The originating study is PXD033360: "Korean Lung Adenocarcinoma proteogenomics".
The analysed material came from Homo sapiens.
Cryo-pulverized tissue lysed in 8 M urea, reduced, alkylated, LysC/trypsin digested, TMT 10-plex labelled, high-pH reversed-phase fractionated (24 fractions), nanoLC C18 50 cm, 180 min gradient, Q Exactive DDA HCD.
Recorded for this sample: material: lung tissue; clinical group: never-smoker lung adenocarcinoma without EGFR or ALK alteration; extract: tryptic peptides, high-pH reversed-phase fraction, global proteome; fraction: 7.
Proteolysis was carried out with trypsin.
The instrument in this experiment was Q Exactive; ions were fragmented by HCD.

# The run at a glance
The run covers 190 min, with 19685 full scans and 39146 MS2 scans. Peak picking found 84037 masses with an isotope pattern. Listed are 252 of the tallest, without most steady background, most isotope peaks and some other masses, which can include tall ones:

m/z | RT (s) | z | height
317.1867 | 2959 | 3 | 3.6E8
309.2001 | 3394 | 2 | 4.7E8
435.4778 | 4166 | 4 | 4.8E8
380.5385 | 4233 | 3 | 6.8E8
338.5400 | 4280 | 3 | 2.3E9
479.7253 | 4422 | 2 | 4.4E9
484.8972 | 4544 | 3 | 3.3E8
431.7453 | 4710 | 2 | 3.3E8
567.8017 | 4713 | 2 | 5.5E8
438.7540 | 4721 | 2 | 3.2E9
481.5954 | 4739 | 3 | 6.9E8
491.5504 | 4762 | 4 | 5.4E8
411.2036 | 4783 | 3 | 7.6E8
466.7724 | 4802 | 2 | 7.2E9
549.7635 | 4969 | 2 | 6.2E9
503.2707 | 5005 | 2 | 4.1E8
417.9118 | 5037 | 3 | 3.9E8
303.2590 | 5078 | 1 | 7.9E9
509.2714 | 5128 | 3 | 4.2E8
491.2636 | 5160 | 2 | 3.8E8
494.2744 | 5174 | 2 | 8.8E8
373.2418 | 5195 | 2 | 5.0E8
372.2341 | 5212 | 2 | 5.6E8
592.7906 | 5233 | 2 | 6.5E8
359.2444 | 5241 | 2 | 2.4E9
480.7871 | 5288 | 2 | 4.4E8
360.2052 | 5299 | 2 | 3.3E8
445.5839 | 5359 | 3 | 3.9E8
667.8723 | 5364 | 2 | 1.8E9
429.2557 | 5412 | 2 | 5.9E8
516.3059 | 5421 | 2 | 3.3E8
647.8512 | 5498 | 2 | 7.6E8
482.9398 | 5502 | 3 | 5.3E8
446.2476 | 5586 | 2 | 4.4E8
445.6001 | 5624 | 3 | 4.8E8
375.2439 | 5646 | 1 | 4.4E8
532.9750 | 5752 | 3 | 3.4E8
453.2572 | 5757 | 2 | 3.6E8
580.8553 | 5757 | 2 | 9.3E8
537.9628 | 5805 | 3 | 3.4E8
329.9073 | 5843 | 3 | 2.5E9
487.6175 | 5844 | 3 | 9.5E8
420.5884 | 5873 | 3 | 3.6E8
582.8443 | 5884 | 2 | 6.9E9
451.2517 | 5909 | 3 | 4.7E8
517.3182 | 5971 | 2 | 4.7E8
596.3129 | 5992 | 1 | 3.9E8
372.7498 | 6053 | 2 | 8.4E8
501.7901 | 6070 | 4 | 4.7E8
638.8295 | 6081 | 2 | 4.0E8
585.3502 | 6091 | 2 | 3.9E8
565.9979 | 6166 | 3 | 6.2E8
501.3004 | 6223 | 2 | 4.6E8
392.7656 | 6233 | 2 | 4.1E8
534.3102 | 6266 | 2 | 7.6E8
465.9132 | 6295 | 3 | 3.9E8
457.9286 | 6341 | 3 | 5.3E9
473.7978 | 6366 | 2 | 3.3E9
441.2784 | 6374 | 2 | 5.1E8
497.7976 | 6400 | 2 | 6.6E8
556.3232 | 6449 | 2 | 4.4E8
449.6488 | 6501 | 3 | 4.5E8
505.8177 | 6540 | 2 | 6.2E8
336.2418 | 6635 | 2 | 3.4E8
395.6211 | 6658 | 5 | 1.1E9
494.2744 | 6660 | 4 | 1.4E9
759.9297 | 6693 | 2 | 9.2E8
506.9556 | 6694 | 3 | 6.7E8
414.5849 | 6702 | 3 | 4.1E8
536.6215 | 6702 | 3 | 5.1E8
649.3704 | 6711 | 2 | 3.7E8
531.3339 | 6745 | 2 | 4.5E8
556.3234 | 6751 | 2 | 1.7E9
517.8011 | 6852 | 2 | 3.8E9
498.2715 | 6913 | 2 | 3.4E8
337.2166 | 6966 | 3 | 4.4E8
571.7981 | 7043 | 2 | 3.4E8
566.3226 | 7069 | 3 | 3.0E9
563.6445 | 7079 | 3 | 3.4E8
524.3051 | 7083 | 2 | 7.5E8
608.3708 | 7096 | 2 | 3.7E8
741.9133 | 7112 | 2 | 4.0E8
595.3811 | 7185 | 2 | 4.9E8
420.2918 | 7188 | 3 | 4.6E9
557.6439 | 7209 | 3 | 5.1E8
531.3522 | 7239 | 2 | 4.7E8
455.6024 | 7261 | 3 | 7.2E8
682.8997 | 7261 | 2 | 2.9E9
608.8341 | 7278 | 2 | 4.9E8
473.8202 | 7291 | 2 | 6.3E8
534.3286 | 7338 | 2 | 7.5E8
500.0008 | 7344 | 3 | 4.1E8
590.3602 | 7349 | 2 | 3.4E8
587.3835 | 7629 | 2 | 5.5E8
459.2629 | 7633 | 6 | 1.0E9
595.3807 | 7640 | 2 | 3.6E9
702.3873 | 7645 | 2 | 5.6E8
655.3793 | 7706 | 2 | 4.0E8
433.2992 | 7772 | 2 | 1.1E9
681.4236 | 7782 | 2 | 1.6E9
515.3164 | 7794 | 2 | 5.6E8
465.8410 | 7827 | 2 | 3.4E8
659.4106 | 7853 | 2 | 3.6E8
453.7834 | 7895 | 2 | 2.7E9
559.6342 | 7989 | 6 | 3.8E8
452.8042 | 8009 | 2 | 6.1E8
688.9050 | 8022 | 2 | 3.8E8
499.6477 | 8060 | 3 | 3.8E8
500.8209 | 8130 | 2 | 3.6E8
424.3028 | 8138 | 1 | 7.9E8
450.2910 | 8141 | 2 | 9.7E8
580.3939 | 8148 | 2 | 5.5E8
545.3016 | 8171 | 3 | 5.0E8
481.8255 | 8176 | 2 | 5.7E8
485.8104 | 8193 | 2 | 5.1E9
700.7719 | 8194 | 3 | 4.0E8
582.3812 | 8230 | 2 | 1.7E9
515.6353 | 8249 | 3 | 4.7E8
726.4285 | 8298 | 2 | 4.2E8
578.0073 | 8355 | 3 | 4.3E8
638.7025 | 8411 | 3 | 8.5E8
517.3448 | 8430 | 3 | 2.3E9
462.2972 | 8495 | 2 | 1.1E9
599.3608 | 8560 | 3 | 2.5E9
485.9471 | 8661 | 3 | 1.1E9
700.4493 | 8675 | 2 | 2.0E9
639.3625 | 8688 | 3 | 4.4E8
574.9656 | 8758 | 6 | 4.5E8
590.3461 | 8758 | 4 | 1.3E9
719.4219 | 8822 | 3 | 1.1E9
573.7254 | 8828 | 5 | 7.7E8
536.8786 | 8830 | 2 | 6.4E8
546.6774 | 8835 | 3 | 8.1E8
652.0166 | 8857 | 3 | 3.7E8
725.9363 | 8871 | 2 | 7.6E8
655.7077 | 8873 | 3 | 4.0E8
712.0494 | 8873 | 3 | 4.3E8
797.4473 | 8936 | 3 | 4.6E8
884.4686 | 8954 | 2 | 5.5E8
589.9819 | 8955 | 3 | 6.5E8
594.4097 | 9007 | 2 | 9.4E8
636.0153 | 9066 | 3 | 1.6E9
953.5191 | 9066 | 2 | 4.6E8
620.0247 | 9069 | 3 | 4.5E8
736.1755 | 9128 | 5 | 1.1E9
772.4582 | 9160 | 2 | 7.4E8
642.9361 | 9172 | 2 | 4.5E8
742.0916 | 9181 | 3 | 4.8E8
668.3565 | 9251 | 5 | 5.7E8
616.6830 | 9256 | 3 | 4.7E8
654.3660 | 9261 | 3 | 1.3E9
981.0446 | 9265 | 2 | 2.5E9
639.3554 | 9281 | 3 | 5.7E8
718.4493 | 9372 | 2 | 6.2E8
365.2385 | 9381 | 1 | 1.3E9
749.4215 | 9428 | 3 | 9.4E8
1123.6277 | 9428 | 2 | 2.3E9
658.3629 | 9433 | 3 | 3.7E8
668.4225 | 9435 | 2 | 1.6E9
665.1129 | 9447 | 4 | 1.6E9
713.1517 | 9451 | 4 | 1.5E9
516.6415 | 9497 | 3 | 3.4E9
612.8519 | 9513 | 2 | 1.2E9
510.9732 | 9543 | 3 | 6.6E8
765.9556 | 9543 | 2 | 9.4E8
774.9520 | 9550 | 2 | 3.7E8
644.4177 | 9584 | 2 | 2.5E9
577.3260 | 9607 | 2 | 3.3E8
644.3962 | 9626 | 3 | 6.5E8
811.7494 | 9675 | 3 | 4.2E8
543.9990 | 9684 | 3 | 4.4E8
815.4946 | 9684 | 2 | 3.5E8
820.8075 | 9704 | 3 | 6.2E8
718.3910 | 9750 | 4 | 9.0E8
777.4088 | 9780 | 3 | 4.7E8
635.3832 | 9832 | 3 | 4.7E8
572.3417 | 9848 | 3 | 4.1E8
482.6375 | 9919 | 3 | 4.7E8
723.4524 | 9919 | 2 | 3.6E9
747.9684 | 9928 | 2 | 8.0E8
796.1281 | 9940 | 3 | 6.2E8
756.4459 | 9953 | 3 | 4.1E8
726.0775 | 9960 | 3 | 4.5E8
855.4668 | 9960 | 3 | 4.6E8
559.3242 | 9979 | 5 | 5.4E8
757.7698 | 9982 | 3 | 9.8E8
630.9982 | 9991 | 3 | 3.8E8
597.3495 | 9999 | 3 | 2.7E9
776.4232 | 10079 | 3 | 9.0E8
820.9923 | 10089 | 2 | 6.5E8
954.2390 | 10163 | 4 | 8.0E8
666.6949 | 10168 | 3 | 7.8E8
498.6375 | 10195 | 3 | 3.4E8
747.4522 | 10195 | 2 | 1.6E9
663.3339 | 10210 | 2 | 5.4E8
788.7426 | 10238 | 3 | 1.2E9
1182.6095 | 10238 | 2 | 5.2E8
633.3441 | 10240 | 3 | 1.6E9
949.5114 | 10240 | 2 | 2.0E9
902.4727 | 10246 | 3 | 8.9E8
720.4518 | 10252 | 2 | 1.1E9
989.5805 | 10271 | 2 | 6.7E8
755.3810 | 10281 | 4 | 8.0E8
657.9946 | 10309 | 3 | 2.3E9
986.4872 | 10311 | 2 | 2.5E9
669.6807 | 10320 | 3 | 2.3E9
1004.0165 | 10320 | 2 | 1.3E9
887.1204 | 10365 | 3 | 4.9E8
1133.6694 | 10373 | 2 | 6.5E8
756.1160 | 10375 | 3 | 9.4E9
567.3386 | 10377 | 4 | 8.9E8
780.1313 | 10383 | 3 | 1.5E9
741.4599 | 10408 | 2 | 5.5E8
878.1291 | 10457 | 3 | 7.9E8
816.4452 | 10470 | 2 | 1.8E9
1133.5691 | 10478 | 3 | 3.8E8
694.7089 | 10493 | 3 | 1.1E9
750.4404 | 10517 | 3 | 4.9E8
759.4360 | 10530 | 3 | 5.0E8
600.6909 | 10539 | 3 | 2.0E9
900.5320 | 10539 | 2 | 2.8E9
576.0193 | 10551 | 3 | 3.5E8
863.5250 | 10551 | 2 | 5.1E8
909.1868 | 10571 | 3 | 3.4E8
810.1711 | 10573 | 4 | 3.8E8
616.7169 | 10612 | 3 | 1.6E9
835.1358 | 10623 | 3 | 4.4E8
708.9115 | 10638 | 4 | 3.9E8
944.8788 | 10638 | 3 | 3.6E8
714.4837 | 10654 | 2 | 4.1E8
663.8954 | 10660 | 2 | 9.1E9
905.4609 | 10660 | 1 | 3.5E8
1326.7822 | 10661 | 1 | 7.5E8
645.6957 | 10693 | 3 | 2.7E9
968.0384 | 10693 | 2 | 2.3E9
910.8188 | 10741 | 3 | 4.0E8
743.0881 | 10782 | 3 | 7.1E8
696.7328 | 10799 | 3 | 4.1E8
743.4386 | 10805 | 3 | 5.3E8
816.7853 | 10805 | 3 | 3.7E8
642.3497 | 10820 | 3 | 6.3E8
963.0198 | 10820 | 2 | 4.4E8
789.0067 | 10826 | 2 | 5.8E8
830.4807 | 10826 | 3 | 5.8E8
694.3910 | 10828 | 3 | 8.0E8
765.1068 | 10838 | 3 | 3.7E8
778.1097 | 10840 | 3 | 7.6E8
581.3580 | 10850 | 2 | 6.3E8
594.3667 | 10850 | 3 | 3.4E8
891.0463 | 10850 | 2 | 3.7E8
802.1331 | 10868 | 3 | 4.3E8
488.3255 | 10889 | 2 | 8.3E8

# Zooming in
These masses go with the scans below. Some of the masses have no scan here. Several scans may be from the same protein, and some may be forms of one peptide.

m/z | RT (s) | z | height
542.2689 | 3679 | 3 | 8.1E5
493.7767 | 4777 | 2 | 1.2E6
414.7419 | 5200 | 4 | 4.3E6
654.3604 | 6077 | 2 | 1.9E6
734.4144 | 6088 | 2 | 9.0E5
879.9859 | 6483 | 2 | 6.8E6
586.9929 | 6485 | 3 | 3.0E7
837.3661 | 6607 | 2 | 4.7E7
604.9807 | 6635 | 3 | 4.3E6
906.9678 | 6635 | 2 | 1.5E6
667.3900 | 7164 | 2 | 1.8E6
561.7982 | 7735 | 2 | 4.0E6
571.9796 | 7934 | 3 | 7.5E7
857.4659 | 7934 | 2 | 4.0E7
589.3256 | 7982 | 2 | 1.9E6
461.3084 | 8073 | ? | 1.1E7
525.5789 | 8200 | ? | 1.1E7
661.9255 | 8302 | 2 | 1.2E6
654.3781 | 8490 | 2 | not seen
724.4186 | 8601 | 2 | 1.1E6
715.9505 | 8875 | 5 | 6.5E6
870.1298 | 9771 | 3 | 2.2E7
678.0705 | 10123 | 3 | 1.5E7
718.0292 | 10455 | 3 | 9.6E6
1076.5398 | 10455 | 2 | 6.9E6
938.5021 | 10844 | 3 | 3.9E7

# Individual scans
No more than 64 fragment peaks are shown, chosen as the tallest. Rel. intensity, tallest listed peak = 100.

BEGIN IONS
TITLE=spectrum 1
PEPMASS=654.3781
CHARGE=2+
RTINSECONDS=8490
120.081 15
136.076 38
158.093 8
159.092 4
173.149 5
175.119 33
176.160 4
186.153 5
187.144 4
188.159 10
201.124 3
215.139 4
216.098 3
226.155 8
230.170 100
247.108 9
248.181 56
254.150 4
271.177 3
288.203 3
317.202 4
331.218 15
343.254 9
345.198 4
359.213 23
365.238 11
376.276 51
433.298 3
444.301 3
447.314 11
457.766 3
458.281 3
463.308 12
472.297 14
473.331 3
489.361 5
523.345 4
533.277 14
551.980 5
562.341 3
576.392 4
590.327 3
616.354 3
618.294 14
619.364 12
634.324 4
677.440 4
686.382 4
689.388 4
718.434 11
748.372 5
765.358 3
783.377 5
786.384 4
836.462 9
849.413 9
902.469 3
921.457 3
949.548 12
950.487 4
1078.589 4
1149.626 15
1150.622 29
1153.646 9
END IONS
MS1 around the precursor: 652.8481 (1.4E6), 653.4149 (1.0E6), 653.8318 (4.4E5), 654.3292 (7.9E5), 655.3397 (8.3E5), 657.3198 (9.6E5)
Peptide candidates:
#1 [+229.1629]-EIFVTGGSLR - likely, 80%
Source protein: Kelch domain-containing protein 7A (KLHDC7A, Q5VTJ3), if the peptide is right
Ion assignments:
230.170	intact tag
175.119	y1
359.213	b1
331.218	a1
120.081	imm(F)
472.297	b2
619.364	b3
949.548	y9
718.434	b4
836.462	y8
158.093	y1-NH3
689.388	y7
345.198	y7++
216.098	int. TGG
444.301	a2
590.327	y6
288.203	y2
271.177	y2-NH3

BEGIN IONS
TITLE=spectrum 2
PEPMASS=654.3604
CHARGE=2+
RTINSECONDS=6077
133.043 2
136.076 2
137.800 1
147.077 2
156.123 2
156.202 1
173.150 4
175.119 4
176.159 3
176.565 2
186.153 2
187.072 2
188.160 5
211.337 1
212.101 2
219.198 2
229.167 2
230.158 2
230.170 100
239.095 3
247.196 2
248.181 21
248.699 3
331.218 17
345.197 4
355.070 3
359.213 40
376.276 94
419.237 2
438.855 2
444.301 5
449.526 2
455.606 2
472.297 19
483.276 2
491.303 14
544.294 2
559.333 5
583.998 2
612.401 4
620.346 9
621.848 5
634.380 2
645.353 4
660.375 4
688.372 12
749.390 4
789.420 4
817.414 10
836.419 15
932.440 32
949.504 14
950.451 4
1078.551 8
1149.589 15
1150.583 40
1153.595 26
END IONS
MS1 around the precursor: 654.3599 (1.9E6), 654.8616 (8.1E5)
Peptide candidates:
#1 [+229.1629]-ELSEEDK[+229.1629] - near certain, 99%
Source protein: ATP synthase F(1) complex subunit beta, mitochondrial (ATP5F1B, P06576) (or a close relative)
Ion assignments:
230.170	intact tag
376.276	y1
359.213	b1
932.440	b6
472.297	b2
331.218	a1
836.419	y5
491.303	y2
949.504	y6
688.372	b4
817.414	b5
620.346	y3
444.301	a2
559.333	b3
645.353	prec-H2O++
749.390	y4
789.420	a5
660.375	a4

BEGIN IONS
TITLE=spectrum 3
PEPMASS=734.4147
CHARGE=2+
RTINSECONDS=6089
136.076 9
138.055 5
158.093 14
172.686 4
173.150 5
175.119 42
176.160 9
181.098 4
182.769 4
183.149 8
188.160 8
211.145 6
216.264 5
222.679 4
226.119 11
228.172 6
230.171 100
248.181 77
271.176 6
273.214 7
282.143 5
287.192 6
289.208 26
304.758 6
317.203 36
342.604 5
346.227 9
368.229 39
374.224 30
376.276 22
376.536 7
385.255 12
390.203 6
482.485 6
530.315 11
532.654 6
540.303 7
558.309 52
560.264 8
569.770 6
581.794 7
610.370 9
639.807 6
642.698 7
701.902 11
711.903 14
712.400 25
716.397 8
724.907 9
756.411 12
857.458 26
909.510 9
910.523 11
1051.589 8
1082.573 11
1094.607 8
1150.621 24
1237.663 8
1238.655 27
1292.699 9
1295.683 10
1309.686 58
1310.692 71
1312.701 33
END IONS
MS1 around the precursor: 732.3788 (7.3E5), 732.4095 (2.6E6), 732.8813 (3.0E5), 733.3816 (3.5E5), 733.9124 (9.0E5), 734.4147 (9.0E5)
Peptide candidates:
#1 [+229.1629]-SGPSPTTPQPLR at M+1 - near certain, 99%
Source protein: Centrosomal protein of 170 kDa protein B (CEP170B, Q9Y4F5)
Ion assignments:
230.171	intact tag
558.309	b4
175.119	y1
368.229	y3-NH3
317.203	b1
374.224	b2
857.458	b7
289.208	a1
1150.621	y11
158.093	y1-NH3
385.255	y3
756.411	b6
1082.573	b9
530.315	a4
610.370	y5
346.227	a2
724.907	prec-H2O++
1292.699	b11
909.510	y8
540.303	b4-H2O
271.176	y2-NH3
282.143	int. PSP

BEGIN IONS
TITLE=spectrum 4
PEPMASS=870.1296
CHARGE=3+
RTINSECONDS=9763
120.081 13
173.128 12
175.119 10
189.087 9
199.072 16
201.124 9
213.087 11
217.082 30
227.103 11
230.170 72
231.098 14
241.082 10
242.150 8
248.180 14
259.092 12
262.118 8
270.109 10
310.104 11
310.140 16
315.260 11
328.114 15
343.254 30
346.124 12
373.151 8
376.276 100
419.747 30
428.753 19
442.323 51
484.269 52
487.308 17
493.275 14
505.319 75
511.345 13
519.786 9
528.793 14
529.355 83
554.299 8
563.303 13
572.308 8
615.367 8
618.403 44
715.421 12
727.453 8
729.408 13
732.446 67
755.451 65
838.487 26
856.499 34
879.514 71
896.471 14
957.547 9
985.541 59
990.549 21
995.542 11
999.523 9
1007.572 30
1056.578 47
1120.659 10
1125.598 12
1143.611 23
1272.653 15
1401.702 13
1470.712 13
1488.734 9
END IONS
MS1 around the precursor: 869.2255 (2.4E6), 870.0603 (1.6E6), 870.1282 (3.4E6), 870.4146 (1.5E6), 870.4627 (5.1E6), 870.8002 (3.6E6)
Peptide candidates:
#1 [+229.1629]-LVSPETEASEESLQFNLEK[+229.1629] - near certain, 99%
Source protein: TP53-binding protein 1 (TP53BP1, Q12888)
Ion assignments:
376.276	y1
529.355	b3
505.319	y2
230.170	intact tag
879.514	y5
732.446	y4
755.451	b5
985.541	b7
442.323	b2
1056.578	b8
618.403	y3
856.499	b6
343.254	b1
1007.572	y6
217.082	int. SE
838.487	b6-H2O
1143.611	b9
990.549	y6-NH3
487.308	y2-H2O
199.072	int. SE-H2O
328.114	int. SEE-H2O
1272.653	b10
231.098	int. ET
120.081	imm(F)
511.345	b3-H2O
1470.712	b12-H2O
1401.702	b11
346.124	int. SEE
173.128	int. SL-CO
1125.598	b9-H2O
715.421	y4-NH3
259.092	int. EE
315.260	a1
213.087	int. ET-H2O
227.103	int. PE
1120.659	y7
241.082	int. EE-H2O
189.087	int. SE-CO
957.547	a7
1488.734	b12
201.124	int. SL
727.453	a5
262.118	int. FN
242.150	int. LQ

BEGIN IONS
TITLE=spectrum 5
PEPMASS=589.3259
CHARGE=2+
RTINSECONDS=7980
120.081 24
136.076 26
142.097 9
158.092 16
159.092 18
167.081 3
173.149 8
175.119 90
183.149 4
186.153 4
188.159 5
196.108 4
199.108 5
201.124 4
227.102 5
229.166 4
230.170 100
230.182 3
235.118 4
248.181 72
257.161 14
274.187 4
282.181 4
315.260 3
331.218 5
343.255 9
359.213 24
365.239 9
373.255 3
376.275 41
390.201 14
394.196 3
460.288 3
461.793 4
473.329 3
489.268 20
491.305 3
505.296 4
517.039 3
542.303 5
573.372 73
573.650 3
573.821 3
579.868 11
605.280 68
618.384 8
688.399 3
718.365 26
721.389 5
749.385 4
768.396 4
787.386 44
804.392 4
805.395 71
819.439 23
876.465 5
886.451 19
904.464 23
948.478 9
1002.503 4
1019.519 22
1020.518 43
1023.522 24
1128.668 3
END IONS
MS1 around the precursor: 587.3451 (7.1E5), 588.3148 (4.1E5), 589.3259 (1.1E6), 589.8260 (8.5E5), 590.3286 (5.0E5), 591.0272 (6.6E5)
Peptide candidates:
#1 [+229.1629]-EMDLSVVR - near certain, 99%
Source protein: Nuclear factor NF-kappa-B p105 subunit (NFKB1, P19838)
Ion assignments:
230.170	intact tag
175.119	y1
573.372	y5
805.395	b5
605.280	b3
787.386	b5-H2O
718.365	b4
359.213	b1
819.439	y7
904.464	b6
886.451	b6-H2O
158.092	y1-NH3
257.161	y2-NH3
331.218	a1
876.465	a6
274.187	y2
201.124	int. LS
460.288	y4
688.399	y6
373.255	y3

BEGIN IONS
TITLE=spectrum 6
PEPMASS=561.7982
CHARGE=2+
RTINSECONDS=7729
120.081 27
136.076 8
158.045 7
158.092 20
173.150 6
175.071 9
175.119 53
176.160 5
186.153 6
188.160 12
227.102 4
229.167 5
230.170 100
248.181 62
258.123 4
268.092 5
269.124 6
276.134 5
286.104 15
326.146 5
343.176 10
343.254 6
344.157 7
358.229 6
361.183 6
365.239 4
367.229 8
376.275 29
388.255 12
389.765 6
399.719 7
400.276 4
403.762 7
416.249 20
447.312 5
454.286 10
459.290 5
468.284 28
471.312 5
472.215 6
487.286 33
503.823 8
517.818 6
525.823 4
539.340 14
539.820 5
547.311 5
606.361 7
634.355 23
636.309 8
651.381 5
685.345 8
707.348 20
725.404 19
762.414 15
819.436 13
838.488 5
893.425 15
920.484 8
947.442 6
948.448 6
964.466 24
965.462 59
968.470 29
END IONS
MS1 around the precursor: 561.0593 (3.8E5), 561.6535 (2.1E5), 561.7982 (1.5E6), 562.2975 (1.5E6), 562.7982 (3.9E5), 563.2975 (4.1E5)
Peptide candidates:
#1 [+229.1629]-WAFQGER - near certain, 99%
Source protein: Mevalonate kinase (MVK, Q03426)
Ion assignments:
230.170	intact tag
175.119	y1
487.286	b2
120.081	imm(F)
634.355	b3
416.249	b1
707.348	y6
158.092	y1-NH3
762.414	b4
819.436	b5
388.255	a1
343.176	y3-H2O
636.309	y5
606.361	a3
344.157	y3-NH3
361.183	y3
472.215	y4-NH3
459.290	a2

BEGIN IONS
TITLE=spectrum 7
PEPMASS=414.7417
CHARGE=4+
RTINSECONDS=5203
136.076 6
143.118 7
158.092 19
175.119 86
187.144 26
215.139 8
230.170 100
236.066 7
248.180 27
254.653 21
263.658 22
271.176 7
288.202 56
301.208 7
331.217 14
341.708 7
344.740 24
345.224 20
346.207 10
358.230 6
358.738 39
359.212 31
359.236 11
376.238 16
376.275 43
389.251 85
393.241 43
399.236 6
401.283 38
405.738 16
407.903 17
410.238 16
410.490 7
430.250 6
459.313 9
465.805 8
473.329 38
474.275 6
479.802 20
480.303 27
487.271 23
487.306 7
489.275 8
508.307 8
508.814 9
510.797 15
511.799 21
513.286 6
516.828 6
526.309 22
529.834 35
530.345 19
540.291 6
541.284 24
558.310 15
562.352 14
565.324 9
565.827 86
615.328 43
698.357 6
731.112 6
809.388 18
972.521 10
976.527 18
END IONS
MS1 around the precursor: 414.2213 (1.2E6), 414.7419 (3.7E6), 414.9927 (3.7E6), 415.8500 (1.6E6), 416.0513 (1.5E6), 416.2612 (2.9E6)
Peptide candidates:
#1 [+229.1629]-EK[+229.1629]LEGDHTIR - near certain, 99%
Source protein: TP53-binding protein 1 (TP53BP1, Q12888)
Ion assignments:
230.170	intact tag
175.119	y1
565.827	b6++
389.251	y3
288.202	y2
358.738	b2++
359.212	b1
187.144	int. TI-CO
263.658	y4++
526.309	y4
254.653	y4-H2O++
479.802	b4++
158.092	y1-NH3
809.388	y7-H2O
410.238	prec-H2O++++
331.217	a1
508.814	b5++ 13C
215.139	int. TI
508.307	b5++
410.490	prec-NH3++++
271.176	y2-NH3
698.357	y6

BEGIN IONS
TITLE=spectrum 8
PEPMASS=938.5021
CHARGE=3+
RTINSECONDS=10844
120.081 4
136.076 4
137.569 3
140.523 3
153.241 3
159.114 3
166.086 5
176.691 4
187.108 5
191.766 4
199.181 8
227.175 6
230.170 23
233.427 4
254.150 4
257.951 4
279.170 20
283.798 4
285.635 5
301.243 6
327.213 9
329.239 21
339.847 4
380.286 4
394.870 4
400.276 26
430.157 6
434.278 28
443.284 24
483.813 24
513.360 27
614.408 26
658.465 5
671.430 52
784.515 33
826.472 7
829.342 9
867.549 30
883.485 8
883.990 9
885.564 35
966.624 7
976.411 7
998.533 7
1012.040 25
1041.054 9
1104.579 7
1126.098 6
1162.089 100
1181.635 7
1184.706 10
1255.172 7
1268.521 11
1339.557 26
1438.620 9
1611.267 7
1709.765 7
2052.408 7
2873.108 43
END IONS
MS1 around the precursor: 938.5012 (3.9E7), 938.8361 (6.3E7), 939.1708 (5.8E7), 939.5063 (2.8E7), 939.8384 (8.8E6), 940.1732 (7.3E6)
Peptide candidates:
#1 [+229.1629]-VALTGLTVAEYFRDQEGQDVLLF - near certain, 99%
Source protein: ATP synthase F(1) complex subunit beta, mitochondrial (ATP5F1B, P06576)
Ion assignments:
1162.089	b19++
671.430	b5
885.564	b7
784.515	b6
867.549	b7-H2O
513.360	b3
614.408	b4
400.276	b2
1012.040	b16++
230.170	intact tag
329.239	b1
279.170	y2
1184.706	b10
883.990	b14++ 13C
199.181	int. LL-CO
883.485	b14++
1104.579	b18++
966.624	b8-H2O
301.243	a1
227.175	int. LL
430.157	int. DQEG
166.086	y1
120.081	imm(F)
136.076	imm(Y)

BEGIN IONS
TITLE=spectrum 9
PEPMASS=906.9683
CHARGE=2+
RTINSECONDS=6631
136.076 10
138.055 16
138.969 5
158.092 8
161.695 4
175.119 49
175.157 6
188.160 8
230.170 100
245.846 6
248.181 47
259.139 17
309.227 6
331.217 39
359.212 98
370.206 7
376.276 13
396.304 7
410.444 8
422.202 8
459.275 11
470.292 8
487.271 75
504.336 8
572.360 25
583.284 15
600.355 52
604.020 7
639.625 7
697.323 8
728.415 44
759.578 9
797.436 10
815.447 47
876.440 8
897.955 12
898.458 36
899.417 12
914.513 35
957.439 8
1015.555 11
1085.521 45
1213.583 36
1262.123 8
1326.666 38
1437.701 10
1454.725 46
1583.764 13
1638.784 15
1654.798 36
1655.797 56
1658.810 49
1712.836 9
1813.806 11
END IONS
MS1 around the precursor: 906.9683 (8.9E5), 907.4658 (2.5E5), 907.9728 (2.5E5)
Peptide candidates:
#1 [+229.1629]-EQLQSVTTNSGYTR - near certain, 99%
Source protein: TP53-binding protein 1 (TP53BP1, Q12888)
Ion assignments:
230.170	intact tag
359.212	b1
487.271	b2
600.355	b3
175.119	y1
815.447	b5
1454.725	y13
1085.521	y10
728.415	b4
331.217	a1
1326.666	y12
1213.583	y11
898.458	prec-NH3++
914.513	b6
572.360	a3
259.139	y2-NH3
583.284	y5
899.417	y8
897.955	prec-H2O++
459.275	a2
1015.555	b7
136.076	imm(Y)
797.436	b5-H2O
1437.701	y13-NH3
158.092	y1-NH3
697.323	y6
422.202	y3-NH3
370.206	int. QLQ

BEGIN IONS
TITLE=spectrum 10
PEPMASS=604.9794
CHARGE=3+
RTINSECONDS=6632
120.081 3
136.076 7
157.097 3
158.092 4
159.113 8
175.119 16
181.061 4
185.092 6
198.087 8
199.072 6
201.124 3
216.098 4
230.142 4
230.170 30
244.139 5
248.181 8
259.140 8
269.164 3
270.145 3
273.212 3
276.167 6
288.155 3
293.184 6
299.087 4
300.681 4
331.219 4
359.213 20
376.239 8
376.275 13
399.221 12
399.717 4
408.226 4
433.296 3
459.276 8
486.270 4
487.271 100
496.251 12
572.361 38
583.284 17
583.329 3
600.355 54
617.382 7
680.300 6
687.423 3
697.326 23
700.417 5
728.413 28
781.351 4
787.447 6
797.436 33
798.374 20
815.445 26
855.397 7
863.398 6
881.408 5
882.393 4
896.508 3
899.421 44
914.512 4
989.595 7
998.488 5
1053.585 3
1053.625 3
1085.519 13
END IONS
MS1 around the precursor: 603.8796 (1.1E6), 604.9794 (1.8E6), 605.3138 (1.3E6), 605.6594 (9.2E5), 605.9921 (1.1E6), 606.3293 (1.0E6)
The same neutral mass as scan 9, at another charge and at about the same time. Recurring here: that scan's b4, b5, b6, y1, y5, y6, y8 and y10.
Peptide candidates:
#1 [+229.1629]-EQLQSVTTNSGYTR - near certain, 99%
Source protein: TP53-binding protein 1 (TP53BP1, Q12888)
Ion assignments:
487.271	b2
600.355	b3
899.421	y8
572.361	a3
797.436	b5-H2O
230.170	intact tag
728.413	b4
815.445	b5
697.326	y6
798.374	y7
359.213	b1
583.284	y5
175.119	y1
1085.519	y10
496.251	y4
198.087	int. QS-H2O
459.276	a2
259.140	y2-NH3
136.076	imm(Y)
787.447	a5
276.167	y2
680.300	y6-NH3
700.417	a4
998.488	y9
881.408	y8-H2O
331.219	a1
158.092	y1-NH3
882.393	y8-NH3
216.098	int. QS
781.351	y7-NH3
914.512	b6
583.329	b3-NH3
288.155	int. SVT
201.124	int. VT
270.145	int. SVT-H2O
896.508	b6-H2O

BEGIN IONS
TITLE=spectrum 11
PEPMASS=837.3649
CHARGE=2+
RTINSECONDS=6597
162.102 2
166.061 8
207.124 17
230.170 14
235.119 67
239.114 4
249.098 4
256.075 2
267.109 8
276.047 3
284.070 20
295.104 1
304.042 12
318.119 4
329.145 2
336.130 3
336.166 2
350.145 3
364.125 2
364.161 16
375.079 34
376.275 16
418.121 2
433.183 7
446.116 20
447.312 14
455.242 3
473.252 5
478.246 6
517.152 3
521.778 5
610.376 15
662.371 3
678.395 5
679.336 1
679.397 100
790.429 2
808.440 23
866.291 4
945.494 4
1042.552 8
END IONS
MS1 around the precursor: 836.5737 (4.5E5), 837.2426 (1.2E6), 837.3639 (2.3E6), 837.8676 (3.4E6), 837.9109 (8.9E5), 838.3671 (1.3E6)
Peptide candidates: not identified

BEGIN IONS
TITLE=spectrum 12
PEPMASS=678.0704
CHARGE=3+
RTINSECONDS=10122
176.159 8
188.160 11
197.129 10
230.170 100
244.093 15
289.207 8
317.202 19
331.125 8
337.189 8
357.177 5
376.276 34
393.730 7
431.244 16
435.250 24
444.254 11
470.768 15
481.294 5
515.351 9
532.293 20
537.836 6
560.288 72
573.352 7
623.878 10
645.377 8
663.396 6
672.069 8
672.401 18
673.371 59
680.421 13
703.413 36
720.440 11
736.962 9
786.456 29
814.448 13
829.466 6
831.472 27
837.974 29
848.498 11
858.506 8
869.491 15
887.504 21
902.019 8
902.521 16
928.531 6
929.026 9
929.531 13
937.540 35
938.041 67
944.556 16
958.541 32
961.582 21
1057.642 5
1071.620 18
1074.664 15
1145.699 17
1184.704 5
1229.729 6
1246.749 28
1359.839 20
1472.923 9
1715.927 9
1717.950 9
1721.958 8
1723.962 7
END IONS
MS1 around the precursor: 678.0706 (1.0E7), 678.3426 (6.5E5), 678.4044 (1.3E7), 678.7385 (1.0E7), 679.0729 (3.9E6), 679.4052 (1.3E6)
Peptide candidates:
#1 [+229.1629]-SNEILTAIIQGMRK[+229.1629] - near certain, 99%
Source protein: Importin subunit beta-1 (KPNB1, Q14974)
Ion assignments:
230.170	intact tag
560.288	b3
673.371	b4
703.413	y4-NH3
376.276	y1
958.541	b7
786.456	b5
1246.749	y9
831.472	y5-NH3
887.504	b6
961.582	y6
1359.839	y10
532.293	a3
317.202	b1
1071.620	b8
672.401	prec-NH3+++
1145.699	y8
944.556	y6-NH3
431.244	b2
869.491	b6-H2O
244.093	int. NE
1074.664	y7
680.421	y10++
720.440	y4
848.498	y5
623.878	y9++
515.351	y2-NH3
736.962	y11++
1472.923	y11
289.207	a1
672.069	prec-H2O+++
858.506	y13++
645.377	a4
573.352	y8++
537.836	y7++
1229.729	y9-NH3
1184.704	b9
481.294	y6++
357.177	int. NEI
1057.642	y7-NH3

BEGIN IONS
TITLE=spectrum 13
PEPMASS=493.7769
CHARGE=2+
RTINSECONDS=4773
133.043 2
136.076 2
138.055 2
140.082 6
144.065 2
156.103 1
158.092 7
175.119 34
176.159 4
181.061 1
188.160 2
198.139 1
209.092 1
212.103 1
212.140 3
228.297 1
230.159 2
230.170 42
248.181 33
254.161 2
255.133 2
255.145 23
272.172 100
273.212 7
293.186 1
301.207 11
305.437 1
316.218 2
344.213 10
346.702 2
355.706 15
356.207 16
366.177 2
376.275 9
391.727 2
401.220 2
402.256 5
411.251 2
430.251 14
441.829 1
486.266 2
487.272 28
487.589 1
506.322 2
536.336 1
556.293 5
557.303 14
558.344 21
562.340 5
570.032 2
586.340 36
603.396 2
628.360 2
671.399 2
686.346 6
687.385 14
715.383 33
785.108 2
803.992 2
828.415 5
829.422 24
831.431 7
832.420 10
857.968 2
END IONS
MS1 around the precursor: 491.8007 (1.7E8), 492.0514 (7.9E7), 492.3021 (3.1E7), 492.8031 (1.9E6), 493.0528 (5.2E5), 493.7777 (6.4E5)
Peptide candidates:
#1 [+229.1629]-AEGVEPR - near certain, 99%
Source protein: Kelch domain-containing protein 7A (KLHDC7A, Q5VTJ3)
Ion assignments:
272.172	y2
230.170	intact tag
586.340	b4
175.119	y1
715.383	b5
487.272	b3
255.145	y2-NH3
558.344	a4
687.385	a5
430.251	b2
557.303	y5
301.207	b1
273.212	a1
158.092	y1-NH3
686.346	y6
402.256	a2
254.161	y2-H2O

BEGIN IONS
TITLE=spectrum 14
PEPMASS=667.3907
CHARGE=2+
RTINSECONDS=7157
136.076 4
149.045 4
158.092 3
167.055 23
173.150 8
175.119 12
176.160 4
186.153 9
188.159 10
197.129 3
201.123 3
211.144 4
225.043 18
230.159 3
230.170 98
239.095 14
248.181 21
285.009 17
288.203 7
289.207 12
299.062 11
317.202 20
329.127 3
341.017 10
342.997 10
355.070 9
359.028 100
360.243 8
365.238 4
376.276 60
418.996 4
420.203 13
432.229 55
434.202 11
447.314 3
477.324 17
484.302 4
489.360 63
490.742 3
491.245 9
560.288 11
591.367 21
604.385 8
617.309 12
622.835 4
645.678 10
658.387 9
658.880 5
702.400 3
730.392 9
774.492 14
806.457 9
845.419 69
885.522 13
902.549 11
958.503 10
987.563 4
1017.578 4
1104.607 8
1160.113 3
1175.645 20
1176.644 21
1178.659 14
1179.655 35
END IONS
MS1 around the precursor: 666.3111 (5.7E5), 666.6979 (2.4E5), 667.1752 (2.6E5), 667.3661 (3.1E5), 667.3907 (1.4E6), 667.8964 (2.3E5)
Peptide candidates:
#1 [+229.1629]-SDQGLDIK[+229.1629] - near certain, 99%
Source protein: Palladin (PALLD, Q8WX93)
Ion assignments:
230.170	intact tag
845.419	b6
489.360	y2
376.276	y1
432.229	b2
317.202	b1
774.492	y5
885.522	y6-NH3
617.309	b4
289.207	a1
902.549	y6
560.288	b3
958.503	b7
730.392	b5
658.387	prec-H2O++
604.385	y3
658.880	prec-NH3++
1017.578	y7
702.400	a5

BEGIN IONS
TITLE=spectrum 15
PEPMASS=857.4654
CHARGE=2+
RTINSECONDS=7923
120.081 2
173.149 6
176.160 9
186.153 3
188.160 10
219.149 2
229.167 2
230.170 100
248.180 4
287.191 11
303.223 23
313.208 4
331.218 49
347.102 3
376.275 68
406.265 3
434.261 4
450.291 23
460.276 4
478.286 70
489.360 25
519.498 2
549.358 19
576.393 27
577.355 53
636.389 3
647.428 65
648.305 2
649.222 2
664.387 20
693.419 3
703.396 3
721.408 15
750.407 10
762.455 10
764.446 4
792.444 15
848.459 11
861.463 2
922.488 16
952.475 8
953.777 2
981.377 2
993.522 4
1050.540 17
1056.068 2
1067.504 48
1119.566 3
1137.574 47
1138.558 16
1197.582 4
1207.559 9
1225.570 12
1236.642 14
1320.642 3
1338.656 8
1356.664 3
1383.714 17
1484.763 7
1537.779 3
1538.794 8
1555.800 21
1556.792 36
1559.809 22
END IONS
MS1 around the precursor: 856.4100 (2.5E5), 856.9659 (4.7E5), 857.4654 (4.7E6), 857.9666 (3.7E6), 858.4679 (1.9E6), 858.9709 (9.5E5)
Peptide candidates:
#1 [+229.1629]-TFVSGAC[+57.0215]DASIK[+229.1629] - near certain, 99%
Source protein: Guanine nucleotide-binding protein G(I)/G(S)/G(T) subunit beta-2 (GNB2, P62879)
Ion assignments:
230.170	intact tag
478.286	b2
376.275	y1
647.428	y4
577.355	b3
331.218	b1
1067.504	b8
1137.574	y9
576.393	y3
489.360	y2
303.223	a1
450.291	a2
664.387	b4
549.358	a3
1383.714	y11
1050.540	y8
922.488	y6
721.408	b5
792.444	b6
1236.642	y10
1225.570	b10
848.459	prec-H2O++
762.455	y5
1207.559	b10-H2O
1338.656	b11
952.475	b7
764.446	a6
1197.582	a10
993.522	y7
460.276	b2-H2O
1119.566	y9-H2O
1320.642	b11-H2O
703.396	b5-H2O
347.102	int. AC[+57.0215]D
636.389	a4
120.081	imm(F)

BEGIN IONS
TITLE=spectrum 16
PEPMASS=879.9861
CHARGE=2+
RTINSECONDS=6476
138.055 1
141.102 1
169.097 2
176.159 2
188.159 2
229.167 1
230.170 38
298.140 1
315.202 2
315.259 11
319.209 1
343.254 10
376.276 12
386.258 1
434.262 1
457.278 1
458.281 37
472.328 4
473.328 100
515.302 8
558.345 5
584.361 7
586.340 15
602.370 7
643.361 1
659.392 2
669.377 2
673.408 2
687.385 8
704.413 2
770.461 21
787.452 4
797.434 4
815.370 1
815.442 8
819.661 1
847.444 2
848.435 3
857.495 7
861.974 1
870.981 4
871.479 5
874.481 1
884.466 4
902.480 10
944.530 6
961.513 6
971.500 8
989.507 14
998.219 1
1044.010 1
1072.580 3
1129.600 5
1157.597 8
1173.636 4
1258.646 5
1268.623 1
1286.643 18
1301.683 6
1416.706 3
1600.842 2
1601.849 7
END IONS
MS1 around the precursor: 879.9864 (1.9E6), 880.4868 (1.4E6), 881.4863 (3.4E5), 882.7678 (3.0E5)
Peptide candidates:
#1 [+229.1629]-IDGATQSSPAEPK[+229.1629] - near certain, 99%
Source protein: Leucine-rich repeat flightless-interacting protein 1 (LRRFIP1, Q32MZ4)
Ion assignments:
473.328	y2
230.170	intact tag
458.281	b2
770.461	y5
1286.643	b11
586.340	b4
989.507	b8
376.276	y1
315.259	a1
343.254	b1
902.480	b7
515.302	b3
1157.597	b10
971.500	b8-H2O
815.442	b6
687.385	b5
584.361	y3-H2O
602.370	y3
857.495	y6
1301.683	y11
944.530	y7
961.513	a8
558.345	a4
1258.646	a11
871.479	prec-NH3++
1129.600	a10
884.466	b7-H2O
797.434	b6-H2O
787.452	a6
870.981	prec-H2O++
1173.636	y9
1072.580	y8
1416.706	y12
659.392	a5
169.097	int. PA
669.377	b5-H2O
673.408	y4
874.481	a7
298.140	int. PAE
141.102	int. PA-CO
1268.623	b11-H2O

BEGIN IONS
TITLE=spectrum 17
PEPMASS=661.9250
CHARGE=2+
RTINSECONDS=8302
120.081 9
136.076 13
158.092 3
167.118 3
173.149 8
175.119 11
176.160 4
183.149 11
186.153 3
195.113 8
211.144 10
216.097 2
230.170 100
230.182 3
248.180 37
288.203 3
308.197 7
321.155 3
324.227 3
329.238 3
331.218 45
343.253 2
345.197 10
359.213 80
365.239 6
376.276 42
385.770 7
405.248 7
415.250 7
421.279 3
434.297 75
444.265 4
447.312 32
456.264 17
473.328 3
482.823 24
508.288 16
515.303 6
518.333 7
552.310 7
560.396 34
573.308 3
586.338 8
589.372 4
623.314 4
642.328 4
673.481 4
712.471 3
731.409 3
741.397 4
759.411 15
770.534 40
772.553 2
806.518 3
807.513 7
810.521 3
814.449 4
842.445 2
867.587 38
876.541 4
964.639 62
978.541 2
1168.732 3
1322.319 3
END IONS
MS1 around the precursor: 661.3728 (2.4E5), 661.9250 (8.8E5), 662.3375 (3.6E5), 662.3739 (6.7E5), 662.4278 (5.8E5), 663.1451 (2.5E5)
Peptide candidates:
#1 [+229.1629]-EPPPLLAK[+229.1629] - near certain, 99%
Source protein: Palladin (PALLD, Q8WX93)
Ion assignments:
230.170	intact tag
359.213	b1
434.297	y6++
964.639	y7
331.218	a1
376.276	y1
770.534	y5
867.587	y6
560.396	y3
447.312	y2
482.823	y7++
456.264	b2
183.149	int. PL-CO
211.144	int. PL
195.113	int. PP
385.770	y5++
308.197	int. PPL
518.333	int. PPPLL
405.248	int. PPPL
876.541	b6
673.481	y4
589.372	int. PPPLLA
421.279	int. PPLL
167.118	int. PP-CO
324.227	int. PLL

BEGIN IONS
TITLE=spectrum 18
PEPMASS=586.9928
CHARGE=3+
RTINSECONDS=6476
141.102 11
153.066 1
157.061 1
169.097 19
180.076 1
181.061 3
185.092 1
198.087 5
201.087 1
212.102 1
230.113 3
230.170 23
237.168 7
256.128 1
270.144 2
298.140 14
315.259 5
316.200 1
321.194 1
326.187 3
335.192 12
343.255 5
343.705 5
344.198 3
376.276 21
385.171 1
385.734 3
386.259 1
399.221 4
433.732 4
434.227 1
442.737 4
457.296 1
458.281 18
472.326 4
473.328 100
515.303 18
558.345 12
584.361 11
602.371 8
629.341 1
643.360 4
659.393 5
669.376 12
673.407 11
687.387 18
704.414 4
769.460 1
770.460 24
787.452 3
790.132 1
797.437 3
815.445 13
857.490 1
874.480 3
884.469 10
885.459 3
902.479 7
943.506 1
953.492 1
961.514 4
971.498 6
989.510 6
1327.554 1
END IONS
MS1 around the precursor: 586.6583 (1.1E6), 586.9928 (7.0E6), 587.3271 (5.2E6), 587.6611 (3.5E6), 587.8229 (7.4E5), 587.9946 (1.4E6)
Same neutral mass as scan 16, at another charge and at about the same time. The peaks in common include scan 16's b7, b8, y1, y2, y3, y4, y5 and y6.
Peptide candidates:
#1 [+229.1629]-IDGATQSSPAEPK[+229.1629] - near certain, 99%
Source protein: Leucine-rich repeat flightless-interacting protein 1 (LRRFIP1, Q32MZ4)
Ion assignments:
473.328	y2
770.460	y5
230.170	intact tag
376.276	y1
169.097	int. PA
458.281	b2
515.303	b3
687.387	b5
298.140	int. PAE
815.445	b6
669.376	b5-H2O
673.407	y4
141.102	int. PA-CO
584.361	y3-H2O
884.469	b7-H2O
602.371	y3
237.168	y2++
902.479	b7
971.498	b8-H2O
989.510	b8
343.255	b1
659.393	a5
315.259	a1
961.514	a8
797.437	b6-H2O
230.113	int. TQ
874.480	a7
787.452	a6
885.459	b7-NH3
385.734	y5++
201.087	int. AE
212.102	int. TQ-H2O
857.490	y6
385.171	int. SPAE
256.128	int. SPA
185.092	int. SP

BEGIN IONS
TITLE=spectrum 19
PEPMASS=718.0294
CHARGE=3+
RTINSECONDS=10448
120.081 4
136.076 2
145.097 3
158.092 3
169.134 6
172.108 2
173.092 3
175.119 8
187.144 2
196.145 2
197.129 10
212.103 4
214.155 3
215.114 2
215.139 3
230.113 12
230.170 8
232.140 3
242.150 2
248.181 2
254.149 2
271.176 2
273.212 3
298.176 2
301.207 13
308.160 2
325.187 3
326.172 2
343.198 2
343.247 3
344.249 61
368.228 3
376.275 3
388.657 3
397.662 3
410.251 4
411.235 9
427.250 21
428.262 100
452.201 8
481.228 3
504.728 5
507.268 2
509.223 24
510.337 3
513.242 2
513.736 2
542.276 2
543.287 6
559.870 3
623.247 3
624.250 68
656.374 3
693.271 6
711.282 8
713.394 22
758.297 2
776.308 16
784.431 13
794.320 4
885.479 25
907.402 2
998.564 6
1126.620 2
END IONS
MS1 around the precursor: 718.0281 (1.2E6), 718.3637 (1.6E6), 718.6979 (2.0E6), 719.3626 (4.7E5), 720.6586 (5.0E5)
Peptide candidates:
#1 [+229.1629]-AC[+47.9847]GDSTLTQITAGLDPVGR - very likely, 90%
Source protein: Guanine nucleotide-binding protein G(I)/G(S)/G(T) subunit beta-2 (GNB2, P62879)
Ion assignments:
428.262	y4
624.250	b4
885.479	y9
509.223	b3
713.394	y7
784.431	y8
301.207	b1
230.113	int. TQ
197.129	int. PV
411.235	y4-NH3
175.119	y1
452.201	b2
711.282	b5
230.170	intact tag
693.271	b5-H2O
998.564	y10
169.134	int. PV-CO
543.287	y5
410.251	y4-H2O
794.320	b6-H2O
212.103	int. TQ-H2O
656.374	y6
273.212	a1
158.092	y1-NH3
325.187	int. LTQ-H2O
173.092	int. TA
145.097	int. TA-CO
215.139	int. TL
232.140	y2
214.155	int. QI-CO
481.228	a3
907.402	b7-H2O
215.114	y2-NH3
326.172	int. LDP
343.198	int. LTQ
187.144	int. TL-CO
1126.620	y11
242.150	int. QI
254.149	int. PVG

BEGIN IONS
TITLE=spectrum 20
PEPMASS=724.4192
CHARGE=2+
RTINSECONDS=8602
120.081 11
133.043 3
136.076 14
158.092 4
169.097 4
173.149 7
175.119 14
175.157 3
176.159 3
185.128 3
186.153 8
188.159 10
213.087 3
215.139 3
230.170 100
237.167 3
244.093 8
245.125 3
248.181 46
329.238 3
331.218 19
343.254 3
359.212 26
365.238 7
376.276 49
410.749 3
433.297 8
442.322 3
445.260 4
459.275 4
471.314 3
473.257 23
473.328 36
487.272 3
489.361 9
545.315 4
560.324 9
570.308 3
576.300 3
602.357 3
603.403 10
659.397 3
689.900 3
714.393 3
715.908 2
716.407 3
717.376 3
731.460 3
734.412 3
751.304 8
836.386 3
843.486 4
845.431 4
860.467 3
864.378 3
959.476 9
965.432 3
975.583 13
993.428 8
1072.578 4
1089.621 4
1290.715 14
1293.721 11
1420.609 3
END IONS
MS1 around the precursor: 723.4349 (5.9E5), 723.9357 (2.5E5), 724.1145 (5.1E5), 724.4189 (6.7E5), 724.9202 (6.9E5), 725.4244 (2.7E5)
Peptide candidates:
#1 [+229.1629]-ENPFQNLK[+229.1629] - near certain, 99%
Source protein: TP53-binding protein 1 (TP53BP1, Q12888)
Ion assignments:
230.170	intact tag
376.276	y1
359.212	b1
473.257	b2
331.218	a1
975.583	y6
120.081	imm(F)
603.403	y3
959.476	b6
489.361	y2
445.260	a2
545.315	y7++
1089.621	y7
845.431	b5
717.376	b4
570.308	b3
731.460	y4
716.407	prec-NH3++ 13C
715.908	prec-NH3++

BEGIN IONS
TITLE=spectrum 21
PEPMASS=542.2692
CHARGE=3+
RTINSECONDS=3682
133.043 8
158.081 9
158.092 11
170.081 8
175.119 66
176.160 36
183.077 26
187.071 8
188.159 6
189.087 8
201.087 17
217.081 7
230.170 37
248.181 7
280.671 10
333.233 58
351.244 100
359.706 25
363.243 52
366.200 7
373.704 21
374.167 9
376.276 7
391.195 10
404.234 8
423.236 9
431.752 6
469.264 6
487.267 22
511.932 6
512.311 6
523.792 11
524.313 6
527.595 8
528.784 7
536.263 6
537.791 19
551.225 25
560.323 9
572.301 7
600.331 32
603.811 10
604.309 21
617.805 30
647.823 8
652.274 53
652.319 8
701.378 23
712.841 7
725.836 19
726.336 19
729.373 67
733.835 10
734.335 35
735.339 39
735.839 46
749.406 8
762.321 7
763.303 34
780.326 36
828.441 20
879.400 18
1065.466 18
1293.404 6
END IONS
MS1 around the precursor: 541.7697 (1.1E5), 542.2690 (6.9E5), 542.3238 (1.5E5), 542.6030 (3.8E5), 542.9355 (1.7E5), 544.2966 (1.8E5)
Peptide candidates:
#1 [+229.1629]-SSRGEVQTC[+57.0215]SER - near certain, 99%
Source protein: V-type immunoglobulin domain-containing suppressor of T-cell activation (VSIR, Q9H7M9)
Ion assignments:
729.373	b5-NH3
175.119	y1
652.274	y5
230.170	intact tag
780.326	y6
763.303	y6-NH3
600.331	b4-NH3
617.805	b9++
551.225	y4
487.267	b7++
373.704	b5++
828.441	b6-NH3
726.336	b11++ 13C
537.791	b8++
725.836	b11++
1065.466	y9
879.400	y7
158.092	y1-NH3
280.671	b3++
391.195	y3
423.236	b6++
374.167	y3-NH3
187.071	int. GE
133.043	imm(C(cam))
652.319	b10-H2O++
189.087	int. SE-CO
404.234	b2
762.321	y6-H2O
528.784	b8-H2O++
217.081	int. SE
536.263	prec-H2O+++

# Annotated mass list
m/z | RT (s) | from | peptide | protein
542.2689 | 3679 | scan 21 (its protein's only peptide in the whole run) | [+229.1629]-SSRGEVQTC[+57.0215]SER | VSIR (rests on one peptide)
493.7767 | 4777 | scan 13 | [+229.1629]-AEGVEPR | KLHDC7A
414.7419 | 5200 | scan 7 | [+229.1629]-EK[+229.1629]LEGDHTIR | TP53BP1
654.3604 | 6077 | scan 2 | [+229.1629]-ELSEEDK[+229.1629] | ATP5F1B (or a close relative)
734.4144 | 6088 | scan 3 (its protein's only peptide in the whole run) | [+229.1629]-SGPSPTTPQPLR at M+1 | CEP170B (rests on one peptide)
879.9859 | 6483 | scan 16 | [+229.1629]-IDGATQSSPAEPK[+229.1629] | LRRFIP1
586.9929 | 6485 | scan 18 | [+229.1629]-IDGATQSSPAEPK[+229.1629] | LRRFIP1
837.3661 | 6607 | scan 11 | unknown | -
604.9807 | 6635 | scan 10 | [+229.1629]-EQLQSVTTNSGYTR | TP53BP1
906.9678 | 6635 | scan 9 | [+229.1629]-EQLQSVTTNSGYTR | TP53BP1
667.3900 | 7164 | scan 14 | [+229.1629]-SDQGLDIK[+229.1629] | PALLD
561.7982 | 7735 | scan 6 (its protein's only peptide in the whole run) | [+229.1629]-WAFQGER | MVK (rests on one peptide)
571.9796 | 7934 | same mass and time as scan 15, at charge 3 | [+229.1629]-TFVSGAC[+57.0215]DASIK[+229.1629] | GNB2
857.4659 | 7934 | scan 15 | [+229.1629]-TFVSGAC[+57.0215]DASIK[+229.1629] | GNB2
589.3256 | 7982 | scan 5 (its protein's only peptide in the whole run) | [+229.1629]-EMDLSVVR | NFKB1 (rests on one peptide)
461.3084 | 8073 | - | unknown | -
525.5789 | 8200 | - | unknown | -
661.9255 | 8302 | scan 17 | [+229.1629]-EPPPLLAK[+229.1629] | PALLD
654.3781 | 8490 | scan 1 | [+229.1629]-EIFVTGGSLR (uncertain) | KLHDC7A, if the peptide is right
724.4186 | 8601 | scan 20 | [+229.1629]-ENPFQNLK[+229.1629] | TP53BP1
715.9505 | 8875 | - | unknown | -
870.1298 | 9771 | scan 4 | [+229.1629]-LVSPETEASEESLQFNLEK[+229.1629] | TP53BP1
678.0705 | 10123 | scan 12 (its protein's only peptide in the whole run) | [+229.1629]-SNEILTAIIQGMRK[+229.1629] | KPNB1 (rests on one peptide)
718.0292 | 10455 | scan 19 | [+229.1629]-AC[+47.9847]GDSTLTQITAGLDPVGR | GNB2
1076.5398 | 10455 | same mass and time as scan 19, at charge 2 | [+229.1629]-AC[+47.9847]GDSTLTQITAGLDPVGR | GNB2
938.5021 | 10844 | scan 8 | [+229.1629]-VALTGLTVAEYFRDQEGQDVLLF | ATP5F1B

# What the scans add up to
- Scans 2 and 8: 2 peptides of ATP synthase F(1) complex subunit beta, mitochondrial (ATP5F1B, P06576). These scans cover residues 282-304 and 445-451 of its 529 residues. 1 of the peptides could also come from a close relative.
- Scans 4, 7, 9, 10 and 20: 4 peptides of TP53-binding protein 1 (TP53BP1, Q12888). These scans cover residues 193-206, 991-1009, 1075-1084 and 1866-1873 of its 1972 residues.
- Scans 14 and 17: 2 peptides of Palladin (PALLD, Q8WX93). These scans cover residues 645-652 and 1352-1359 of its 1383 residues.
- Scans 15 and 19: 2 peptides of Guanine nucleotide-binding protein G(I)/G(S)/G(T) subunit beta-2 (GNB2, P62879). These scans cover residues 24-42 and 198-209 of its 340 residues.